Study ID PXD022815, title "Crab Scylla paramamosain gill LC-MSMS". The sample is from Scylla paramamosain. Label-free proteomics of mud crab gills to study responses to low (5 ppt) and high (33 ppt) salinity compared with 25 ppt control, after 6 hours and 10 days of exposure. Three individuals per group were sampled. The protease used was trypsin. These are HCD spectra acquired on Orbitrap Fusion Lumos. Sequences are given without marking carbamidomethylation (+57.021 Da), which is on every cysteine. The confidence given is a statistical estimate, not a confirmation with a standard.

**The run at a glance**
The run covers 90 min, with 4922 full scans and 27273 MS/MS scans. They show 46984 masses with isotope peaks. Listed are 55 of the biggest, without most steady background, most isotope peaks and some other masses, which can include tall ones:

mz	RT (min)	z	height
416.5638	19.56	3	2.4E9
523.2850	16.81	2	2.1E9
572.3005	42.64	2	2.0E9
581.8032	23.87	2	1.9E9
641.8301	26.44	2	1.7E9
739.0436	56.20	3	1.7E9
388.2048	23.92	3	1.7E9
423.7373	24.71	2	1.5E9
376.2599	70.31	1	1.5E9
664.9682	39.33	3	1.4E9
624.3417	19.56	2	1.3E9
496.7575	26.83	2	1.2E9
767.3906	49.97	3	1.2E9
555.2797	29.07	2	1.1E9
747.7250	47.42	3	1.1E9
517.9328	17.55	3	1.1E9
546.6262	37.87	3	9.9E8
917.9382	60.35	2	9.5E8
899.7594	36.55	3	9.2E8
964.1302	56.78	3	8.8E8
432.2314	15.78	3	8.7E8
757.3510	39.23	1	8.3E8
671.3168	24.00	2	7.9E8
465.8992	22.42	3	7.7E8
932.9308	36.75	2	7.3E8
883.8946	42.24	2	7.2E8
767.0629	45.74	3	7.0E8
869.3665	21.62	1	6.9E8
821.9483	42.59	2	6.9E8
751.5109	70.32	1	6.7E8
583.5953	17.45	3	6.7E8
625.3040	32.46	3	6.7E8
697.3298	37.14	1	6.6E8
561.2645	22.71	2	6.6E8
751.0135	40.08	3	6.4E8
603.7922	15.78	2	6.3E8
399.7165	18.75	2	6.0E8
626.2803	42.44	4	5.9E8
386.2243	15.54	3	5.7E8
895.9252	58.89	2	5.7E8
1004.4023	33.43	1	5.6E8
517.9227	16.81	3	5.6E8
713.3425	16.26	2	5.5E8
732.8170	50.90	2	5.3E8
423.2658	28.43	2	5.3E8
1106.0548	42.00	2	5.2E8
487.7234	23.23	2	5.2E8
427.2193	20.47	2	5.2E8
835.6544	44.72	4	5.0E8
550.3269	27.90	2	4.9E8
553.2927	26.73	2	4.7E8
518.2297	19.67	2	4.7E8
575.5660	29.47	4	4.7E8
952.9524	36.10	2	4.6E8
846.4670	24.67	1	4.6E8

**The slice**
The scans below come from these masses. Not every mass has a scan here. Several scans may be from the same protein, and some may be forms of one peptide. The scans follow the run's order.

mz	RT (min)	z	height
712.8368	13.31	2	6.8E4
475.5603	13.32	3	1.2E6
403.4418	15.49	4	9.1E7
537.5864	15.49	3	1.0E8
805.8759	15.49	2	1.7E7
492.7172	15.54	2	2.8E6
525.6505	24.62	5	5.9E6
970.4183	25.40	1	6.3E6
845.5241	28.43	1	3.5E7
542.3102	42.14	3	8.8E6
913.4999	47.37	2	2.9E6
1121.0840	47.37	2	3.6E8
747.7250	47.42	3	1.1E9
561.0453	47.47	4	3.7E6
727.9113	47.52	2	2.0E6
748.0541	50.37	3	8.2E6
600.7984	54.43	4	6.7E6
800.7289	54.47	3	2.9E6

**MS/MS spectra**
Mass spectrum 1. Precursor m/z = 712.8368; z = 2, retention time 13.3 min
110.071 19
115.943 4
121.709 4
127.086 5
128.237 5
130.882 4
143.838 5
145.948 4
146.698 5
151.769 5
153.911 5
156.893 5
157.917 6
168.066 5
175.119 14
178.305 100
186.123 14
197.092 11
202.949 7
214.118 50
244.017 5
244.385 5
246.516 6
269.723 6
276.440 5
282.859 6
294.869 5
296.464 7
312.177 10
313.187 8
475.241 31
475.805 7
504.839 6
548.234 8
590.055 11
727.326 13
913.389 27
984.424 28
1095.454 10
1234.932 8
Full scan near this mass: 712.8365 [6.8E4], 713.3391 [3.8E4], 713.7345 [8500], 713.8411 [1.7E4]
Assignments: 175.119 = y1, 312.177 = y2, 475.241 = y3, 727.326 = y5, 913.389 = y7, 984.424 = y8, 214.118 = b2, 313.187 = b3, 1095.454 = y9-NH3, 548.234 = y9-NH3 2+, 197.092 = b2-NH3, 186.123 = a2, 110.071 = imm H
Proposed peptides: {"VNVQAGEHDYHR": "near certain, 99%"}
From: Tyrosinase copper-binding domain-containing protein (O3P69_004988, A0AAW0UDF1)

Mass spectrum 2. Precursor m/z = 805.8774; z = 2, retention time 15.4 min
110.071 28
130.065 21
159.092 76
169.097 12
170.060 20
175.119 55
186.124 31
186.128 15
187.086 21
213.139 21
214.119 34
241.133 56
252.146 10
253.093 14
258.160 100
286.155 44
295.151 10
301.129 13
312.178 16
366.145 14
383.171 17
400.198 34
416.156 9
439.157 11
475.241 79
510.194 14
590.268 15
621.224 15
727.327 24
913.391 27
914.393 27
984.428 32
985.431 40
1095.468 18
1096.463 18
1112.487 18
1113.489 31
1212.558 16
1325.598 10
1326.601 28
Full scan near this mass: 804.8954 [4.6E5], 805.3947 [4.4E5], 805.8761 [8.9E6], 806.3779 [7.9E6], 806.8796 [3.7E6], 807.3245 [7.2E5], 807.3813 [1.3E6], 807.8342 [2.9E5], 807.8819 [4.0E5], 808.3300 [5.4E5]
Relative to scan 1, this peptide measures about 186.08 Da heavier. Shared peaks include that scan's y1, y2, y3, y5, y7 and y8. Moved by the same mass: that scan's b2 to 400.198 (b3 here).
Assignments: 175.119 = y1, 312.178 = y2, 475.241 = y3, 590.268 = y4, 727.327 = y5, 913.391 = y7, 984.428 = y8, 1112.487 = y9, 1325.598 = y11, 286.155 = b2, 400.198 = b3, 295.151 = y2-NH3, 1095.468 = y9-NH3, 383.171 = b3-NH3, 258.160 = a2, 186.124 = int VN-CO, 214.119 = int VN, 253.093 = int HD, 301.129 = int YH, 416.156 = int HDY, 439.157 = int GEHD, 110.071 = imm H, 159.092 = imm W, 914.393 = y7 13C, 1096.463 = y9-NH3 13C
Proposed peptides: {"WVNVQAGEHDYHR": "near certain, 99%"}
From: Tyrosinase copper-binding domain-containing protein (O3P69_004988, A0AAW0UDF1)

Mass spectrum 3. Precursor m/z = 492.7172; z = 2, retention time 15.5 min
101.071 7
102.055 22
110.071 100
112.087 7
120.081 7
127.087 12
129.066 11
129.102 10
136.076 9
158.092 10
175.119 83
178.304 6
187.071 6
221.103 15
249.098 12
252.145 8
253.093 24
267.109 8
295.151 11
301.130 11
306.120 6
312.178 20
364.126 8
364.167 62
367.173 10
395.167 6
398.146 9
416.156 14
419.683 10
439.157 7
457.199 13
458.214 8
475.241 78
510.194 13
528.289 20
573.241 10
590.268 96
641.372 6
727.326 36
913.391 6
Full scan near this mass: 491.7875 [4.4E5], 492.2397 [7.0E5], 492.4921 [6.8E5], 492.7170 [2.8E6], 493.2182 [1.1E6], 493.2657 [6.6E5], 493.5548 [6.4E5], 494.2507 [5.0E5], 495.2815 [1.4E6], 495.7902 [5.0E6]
Against scan 1, the neutral mass is about 440.24 Da lighter. The peaks in common include scan 1's y1, y2, y3, y5 and y7.
Assignments: 175.119 = y1, 312.178 = y2, 475.241 = y3, 590.268 = y4, 727.326 = y5, 364.167 = y5 2+, 913.391 = y7, 457.199 = y7 2+, 129.066 = b2, 395.167 = b4, 510.194 = b5, 158.092 = y1-NH3, 295.151 = y2-NH3, 458.214 = y3-NH3, 573.241 = y4-NH3, 419.683 = y6-H2O 2+, 101.071 = a2, 367.173 = a4, 187.071 = int GE, 249.098 = int EH-H2O, 253.093 = int HD, 267.109 = int EH, 301.130 = int YH, 416.156 = int HDY, 439.157 = int GEHD, 102.055 = imm E, 110.071 = imm H, 112.087 = imm R-NH3, 136.076 = imm Y
Proposed peptides: {"AGEHDYHR": "near certain, 99%"}
From: Tyrosinase copper-binding domain-containing protein (O3P69_004988, A0AAW0UDF1)

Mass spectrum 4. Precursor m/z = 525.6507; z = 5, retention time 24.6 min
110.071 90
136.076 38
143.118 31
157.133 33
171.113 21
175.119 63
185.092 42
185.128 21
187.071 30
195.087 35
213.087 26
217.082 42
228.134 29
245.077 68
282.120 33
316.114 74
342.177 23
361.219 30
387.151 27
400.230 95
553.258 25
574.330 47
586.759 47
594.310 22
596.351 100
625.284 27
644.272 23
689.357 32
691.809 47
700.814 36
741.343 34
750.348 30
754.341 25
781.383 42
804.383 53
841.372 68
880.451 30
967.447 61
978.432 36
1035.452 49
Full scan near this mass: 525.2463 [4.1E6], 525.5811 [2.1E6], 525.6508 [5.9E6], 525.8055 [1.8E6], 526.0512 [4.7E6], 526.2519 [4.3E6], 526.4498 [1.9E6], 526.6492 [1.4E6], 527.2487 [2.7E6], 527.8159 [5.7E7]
Assignments: none made
Proposed peptides: none found

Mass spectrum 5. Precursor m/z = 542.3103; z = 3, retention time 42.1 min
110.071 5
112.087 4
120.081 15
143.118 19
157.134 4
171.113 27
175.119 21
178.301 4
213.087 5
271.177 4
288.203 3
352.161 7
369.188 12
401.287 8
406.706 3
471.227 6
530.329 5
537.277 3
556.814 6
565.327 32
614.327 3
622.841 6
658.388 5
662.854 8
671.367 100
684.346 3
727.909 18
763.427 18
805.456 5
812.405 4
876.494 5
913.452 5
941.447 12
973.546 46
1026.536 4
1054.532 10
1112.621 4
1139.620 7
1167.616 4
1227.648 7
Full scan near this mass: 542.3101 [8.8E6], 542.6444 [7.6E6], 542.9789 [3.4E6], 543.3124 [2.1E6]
Assignments: 175.119 = y1, 288.203 = y2, 401.287 = y3, 530.329 = y4, 658.388 = y5, 805.456 = y6, 876.494 = y7, 973.546 = y8, 565.327 = y9 2+, 622.841 = y10 2+, 671.367 = y11 2+, 727.909 = y12 2+, 763.427 = y13 2+, 171.113 = b2, 271.177 = y2-NH3, 1112.621 = y9-NH3, 556.814 = y9-NH3 2+, 1227.648 = y10-NH3, 614.327 = y10-NH3 2+, 662.854 = y11-NH3 2+, 143.118 = a2, 213.087 = int PD, 369.188 = int PDR, 537.277 = int PDRPA, 684.346 = int PDRPAF, 112.087 = imm R-NH3, 120.081 = imm F
Proposed peptides: {"VAIPDRPAFQELIR": "near certain, 99%"}
From: Tyrosinase copper-binding domain-containing protein (O3P69_004988, A0AAW0UDF1)

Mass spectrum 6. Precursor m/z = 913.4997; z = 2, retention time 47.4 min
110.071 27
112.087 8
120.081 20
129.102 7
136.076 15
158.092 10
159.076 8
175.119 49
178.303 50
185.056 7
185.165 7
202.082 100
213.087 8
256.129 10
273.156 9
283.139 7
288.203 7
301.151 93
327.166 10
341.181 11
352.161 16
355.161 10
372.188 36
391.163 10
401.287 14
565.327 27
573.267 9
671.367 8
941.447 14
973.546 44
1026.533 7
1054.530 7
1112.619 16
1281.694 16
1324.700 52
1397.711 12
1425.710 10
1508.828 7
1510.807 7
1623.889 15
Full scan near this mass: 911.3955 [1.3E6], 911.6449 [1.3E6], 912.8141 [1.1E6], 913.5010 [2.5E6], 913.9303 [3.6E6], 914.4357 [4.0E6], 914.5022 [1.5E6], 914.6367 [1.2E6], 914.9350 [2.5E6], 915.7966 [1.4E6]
Relative to scan 5, the neutral mass is about 201.08 Da heavier. Shared peaks include that scan's y1, y2, y3, y8, y9 2+ and y11 2+. Shifted by that mass: scan 5's b2 to 372.188 (b4 here).
Assignments: 175.119 = y1, 288.203 = y2, 401.287 = y3, 973.546 = y8, 565.327 = y9 2+, 671.367 = y11 2+, 202.082 = b2, 301.151 = b3, 372.188 = b4, 1425.710 = b13, 158.092 = y1-NH3, 1112.619 = y9-NH3, 1324.700 = y11-NH3, 1508.828 = y13-NH3, 185.056 = b2-NH3, 283.139 = b3-H2O, 355.161 = b4-NH3, 273.156 = a3, 1397.711 = a13, 213.087 = int PD, 573.267 = int PAFQE, 112.087 = imm R-NH3, 120.081 = imm F
Proposed peptides: {"SNVAIPDRPAFQELIR": "near certain, 99%"}
From: Tyrosinase copper-binding domain-containing protein (O3P69_004988, A0AAW0UDF1)

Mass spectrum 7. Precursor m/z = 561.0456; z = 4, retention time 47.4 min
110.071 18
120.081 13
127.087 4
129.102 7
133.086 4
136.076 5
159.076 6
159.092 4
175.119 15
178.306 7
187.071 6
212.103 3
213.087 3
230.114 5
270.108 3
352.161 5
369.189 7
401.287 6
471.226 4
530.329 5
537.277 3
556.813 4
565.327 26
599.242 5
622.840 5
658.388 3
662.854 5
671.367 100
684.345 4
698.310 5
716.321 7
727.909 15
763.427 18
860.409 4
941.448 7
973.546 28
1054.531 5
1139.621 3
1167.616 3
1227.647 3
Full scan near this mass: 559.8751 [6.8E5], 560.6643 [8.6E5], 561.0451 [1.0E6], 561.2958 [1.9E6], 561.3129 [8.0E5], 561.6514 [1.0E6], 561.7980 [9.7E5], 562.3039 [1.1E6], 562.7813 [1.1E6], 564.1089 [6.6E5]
Compared with scan 6, the neutral mass is about 415.17 Da heavier. The peaks in common include scan 6's y1, y3, y8, y9 2+ and y11 2+. Moved by the same mass: scan 6's b3 to 716.321 (b7 here).
Assignments: 175.119 = y1, 401.287 = y3, 530.329 = y4, 658.388 = y5, 973.546 = y8, 565.327 = y9 2+, 622.840 = y10 2+, 671.367 = y11 2+, 727.909 = y12 2+, 763.427 = y13 2+, 187.071 = b2, 716.321 = b7, 556.813 = y9-NH3 2+, 1227.647 = y10-NH3, 662.854 = y11-NH3 2+, 270.108 = b3-H2O, 599.242 = b6-H2O, 698.310 = b7-H2O, 159.076 = a2, 212.103 = int TQ-H2O, 213.087 = int PD, 230.114 = int TQ, 369.189 = int PDR, 537.277 = int PDRPA, 684.345 = int PDRPAF, 120.081 = imm F
Proposed peptides: {"DATQSNVAIPDRPAFQELIR": "near certain, 99%"}
From: Tyrosinase copper-binding domain-containing protein (O3P69_004988, A0AAW0UDF1)

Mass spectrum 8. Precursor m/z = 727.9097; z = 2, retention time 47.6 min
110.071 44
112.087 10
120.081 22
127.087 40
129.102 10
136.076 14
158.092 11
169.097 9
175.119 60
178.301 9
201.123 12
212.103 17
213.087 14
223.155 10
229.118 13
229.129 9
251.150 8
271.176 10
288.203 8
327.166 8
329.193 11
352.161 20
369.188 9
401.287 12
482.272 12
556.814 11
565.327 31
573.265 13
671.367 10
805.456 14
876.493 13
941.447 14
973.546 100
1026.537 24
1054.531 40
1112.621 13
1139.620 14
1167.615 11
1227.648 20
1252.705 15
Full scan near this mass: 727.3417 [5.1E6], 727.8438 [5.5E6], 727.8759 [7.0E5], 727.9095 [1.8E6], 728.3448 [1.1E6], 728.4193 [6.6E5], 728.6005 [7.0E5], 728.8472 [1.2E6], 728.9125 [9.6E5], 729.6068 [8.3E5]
Against scan 5, this peptide measures about 170.10 Da lighter. Recurring here: that scan's y1, y2, y3, y6, y7, y8, y9 2+ and y11 2+.
Assignments: 175.119 = y1, 288.203 = y2, 401.287 = y3, 805.456 = y6, 876.493 = y7, 973.546 = y8, 565.327 = y9 2+, 671.367 = y11 2+, 482.272 = b4, 1054.531 = b9, 1167.615 = b10, 158.092 = y1-NH3, 271.176 = y2-NH3, 1112.621 = y9-NH3, 556.814 = y9-NH3 2+, 1227.648 = y10-NH3, 1026.537 = a9, 1139.620 = a10, 169.097 = int PA, 213.087 = int PD, 369.188 = int PDR, 573.265 = int PAFQE, 112.087 = imm R-NH3, 120.081 = imm F
Proposed peptides: {"IPDRPAFQELIR": "near certain, 99%"}
From: Tyrosinase copper-binding domain-containing protein (O3P69_004988, A0AAW0UDF1)

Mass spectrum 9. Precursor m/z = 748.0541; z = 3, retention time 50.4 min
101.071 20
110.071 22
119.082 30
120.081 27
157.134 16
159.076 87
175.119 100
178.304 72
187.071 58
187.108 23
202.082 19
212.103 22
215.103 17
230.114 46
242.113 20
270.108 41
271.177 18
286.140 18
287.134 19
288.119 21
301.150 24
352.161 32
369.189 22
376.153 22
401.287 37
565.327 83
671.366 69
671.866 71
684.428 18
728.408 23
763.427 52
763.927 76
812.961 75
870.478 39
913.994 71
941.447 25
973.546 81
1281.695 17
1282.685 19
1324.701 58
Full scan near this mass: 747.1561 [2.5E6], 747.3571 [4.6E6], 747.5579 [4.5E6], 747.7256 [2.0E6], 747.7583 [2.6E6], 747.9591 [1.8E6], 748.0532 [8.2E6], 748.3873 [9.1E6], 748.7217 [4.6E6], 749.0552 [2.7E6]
Compared with scan 7, the neutral mass is about 0.99 Da heavier. Shared peaks include that scan's b2, y1, y3, y8, y9 2+, y11 2+ and y13 2+.
Assignments: 175.119 = y1, 401.287 = y3, 973.546 = y8, 565.327 = y9 2+, 671.366 = y11 2+, 763.427 = y13 2+, 812.961 = y14 2+, 870.478 = y15 2+, 913.994 = y16 2+, 187.071 = b2, 288.119 = b3, 271.177 = y2-NH3, 1324.701 = y11-NH3, 270.108 = b3-H2O, 159.076 = a2, 187.108 = int N[+0.9840]V-CO, 212.103 = int TQ-H2O, 215.103 = int N[+0.9840]V, 230.114 = int TQ, 286.140 = int N[+0.9840]VA, 301.150 = int ATQ, 369.189 = int PDR, 101.071 = imm Q, 120.081 = imm F, 671.866 = y11 2+ 13C, 763.927 = y13 2+ 13C
Proposed peptides: {"DATQSN[+0.9840]VAIPDRPAFQELIR": "near certain, 99%"}
From: Tyrosinase copper-binding domain-containing protein (O3P69_004988, A0AAW0UDF1)

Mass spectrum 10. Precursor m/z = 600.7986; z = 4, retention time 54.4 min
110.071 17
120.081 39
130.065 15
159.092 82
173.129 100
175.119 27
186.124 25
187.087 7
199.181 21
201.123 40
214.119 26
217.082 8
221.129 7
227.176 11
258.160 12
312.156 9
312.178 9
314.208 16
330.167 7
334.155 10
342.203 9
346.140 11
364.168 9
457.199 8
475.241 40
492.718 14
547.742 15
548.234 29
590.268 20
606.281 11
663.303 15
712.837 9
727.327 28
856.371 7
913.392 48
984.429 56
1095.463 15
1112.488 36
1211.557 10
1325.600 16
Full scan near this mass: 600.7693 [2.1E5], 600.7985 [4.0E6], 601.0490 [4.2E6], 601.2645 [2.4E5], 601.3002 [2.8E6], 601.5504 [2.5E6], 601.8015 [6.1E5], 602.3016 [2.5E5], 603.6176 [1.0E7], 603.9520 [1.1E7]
Relative to scan 2, this peptide measures about 789.43 Da heavier. Recurring here: that scan's y2, y3, y4, y5, y7, y8, y9 and y11.
Assignments: 175.119 = y1, 312.178 = y2, 475.241 = y3, 590.268 = y4, 727.327 = y5, 364.168 = y5 2+, 856.371 = y6, 913.392 = y7, 457.199 = y7 2+, 984.429 = y8, 492.718 = y8 2+, 1112.488 = y9, 1211.557 = y10, 606.281 = y10 2+, 1325.600 = y11, 663.303 = y11 2+, 712.837 = y12 2+, 201.123 = b2, 314.208 = b3, 1095.463 = y9-NH3, 547.742 = y9-H2O 2+, 548.234 = y9-NH3 2+, 173.129 = a2, 186.124 = int VN-CO, 199.181 = int IL-CO, 214.119 = int VN, 217.082 = int DT, 227.176 = int IL, 312.156 = int LDT-H2O, 330.167 = int LDT, 334.155 = int FW, 342.203 = int LLD, 110.071 = imm H, 120.081 = imm F, 159.092 = imm W
Proposed peptides: {"SILLDTFWVNVQAGEHDYHR": "near certain, 99%"}
From: Tyrosinase copper-binding domain-containing protein (O3P69_004988, A0AAW0UDF1)

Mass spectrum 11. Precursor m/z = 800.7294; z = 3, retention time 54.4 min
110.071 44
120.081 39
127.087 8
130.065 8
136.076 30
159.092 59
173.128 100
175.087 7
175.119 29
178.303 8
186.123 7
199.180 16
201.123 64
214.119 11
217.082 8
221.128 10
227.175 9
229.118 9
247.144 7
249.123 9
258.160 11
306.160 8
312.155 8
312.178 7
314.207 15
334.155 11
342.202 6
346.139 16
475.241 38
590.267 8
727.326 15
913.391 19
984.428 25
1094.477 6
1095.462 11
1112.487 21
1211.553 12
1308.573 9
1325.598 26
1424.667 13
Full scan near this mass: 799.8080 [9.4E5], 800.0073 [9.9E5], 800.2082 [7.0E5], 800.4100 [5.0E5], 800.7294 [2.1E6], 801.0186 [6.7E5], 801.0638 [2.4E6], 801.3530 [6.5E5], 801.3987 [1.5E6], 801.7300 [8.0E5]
The same neutral mass as scan 10, at another charge and at about the same time. Recurring here: scan 10's y3, y4, y5, y7, y8, y9, y10 and y11.
Assignments: 175.119 = y1, 312.178 = y2, 475.241 = y3, 590.267 = y4, 727.326 = y5, 913.391 = y7, 984.428 = y8, 1112.487 = y9, 1211.553 = y10, 1325.598 = y11, 1424.667 = y12, 201.123 = b2, 314.207 = b3, 1094.477 = y9-H2O, 1095.462 = y9-NH3, 1308.573 = y11-NH3, 173.128 = a2, 186.123 = int VN-CO, 199.180 = int IL-CO, 214.119 = int VN, 217.082 = int DT, 221.128 = int TF-CO, 227.175 = int IL, 229.118 = int LD, 249.123 = int TF, 306.160 = int FW-CO, 334.155 = int FW, 342.202 = int LLD, 110.071 = imm H, 120.081 = imm F, 136.076 = imm Y, 159.092 = imm W
Proposed peptides: {"SILLDTFWVNVQAGEHDYHR": "near certain, 99%"}
From: Tyrosinase copper-binding domain-containing protein (O3P69_004988, A0AAW0UDF1)

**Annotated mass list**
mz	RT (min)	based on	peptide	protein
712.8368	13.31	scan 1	VNVQAGEHDYHR	Tyrosinase copper-binding domain-containing protein (A0AAW0UDF1)
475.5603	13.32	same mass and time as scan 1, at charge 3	VNVQAGEHDYHR	Tyrosinase copper-binding domain-containing protein (A0AAW0UDF1)
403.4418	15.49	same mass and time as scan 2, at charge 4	WVNVQAGEHDYHR	Tyrosinase copper-binding domain-containing protein (A0AAW0UDF1)
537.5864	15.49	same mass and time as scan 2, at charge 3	WVNVQAGEHDYHR	Tyrosinase copper-binding domain-containing protein (A0AAW0UDF1)
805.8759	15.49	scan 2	WVNVQAGEHDYHR	Tyrosinase copper-binding domain-containing protein (A0AAW0UDF1)
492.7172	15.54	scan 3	AGEHDYHR	Tyrosinase copper-binding domain-containing protein (A0AAW0UDF1)
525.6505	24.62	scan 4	unknown	-
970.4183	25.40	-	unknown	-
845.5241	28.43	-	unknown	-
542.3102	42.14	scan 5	VAIPDRPAFQELIR	Tyrosinase copper-binding domain-containing protein (A0AAW0UDF1)
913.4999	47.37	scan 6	SNVAIPDRPAFQELIR	Tyrosinase copper-binding domain-containing protein (A0AAW0UDF1)
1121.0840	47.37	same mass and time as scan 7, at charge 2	DATQSNVAIPDRPAFQELIR	Tyrosinase copper-binding domain-containing protein (A0AAW0UDF1)
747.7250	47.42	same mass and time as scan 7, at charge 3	DATQSNVAIPDRPAFQELIR	Tyrosinase copper-binding domain-containing protein (A0AAW0UDF1)
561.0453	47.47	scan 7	DATQSNVAIPDRPAFQELIR	Tyrosinase copper-binding domain-containing protein (A0AAW0UDF1)
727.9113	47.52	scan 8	IPDRPAFQELIR	Tyrosinase copper-binding domain-containing protein (A0AAW0UDF1)
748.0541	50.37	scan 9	DATQSN[+0.9840]VAIPDRPAFQELIR	Tyrosinase copper-binding domain-containing protein (A0AAW0UDF1)
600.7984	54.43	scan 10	SILLDTFWVNVQAGEHDYHR	Tyrosinase copper-binding domain-containing protein (A0AAW0UDF1)
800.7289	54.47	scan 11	SILLDTFWVNVQAGEHDYHR	Tyrosinase copper-binding domain-containing protein (A0AAW0UDF1)

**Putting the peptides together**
- Scans 1, 2, 3, 5, 6, 7, 8, 9, 10 and 11: 8 peptides of Tyrosinase copper-binding domain-containing protein (O3P69_004988, A0AAW0UDF1). These scans cover residues 512-551 of its 834 residues.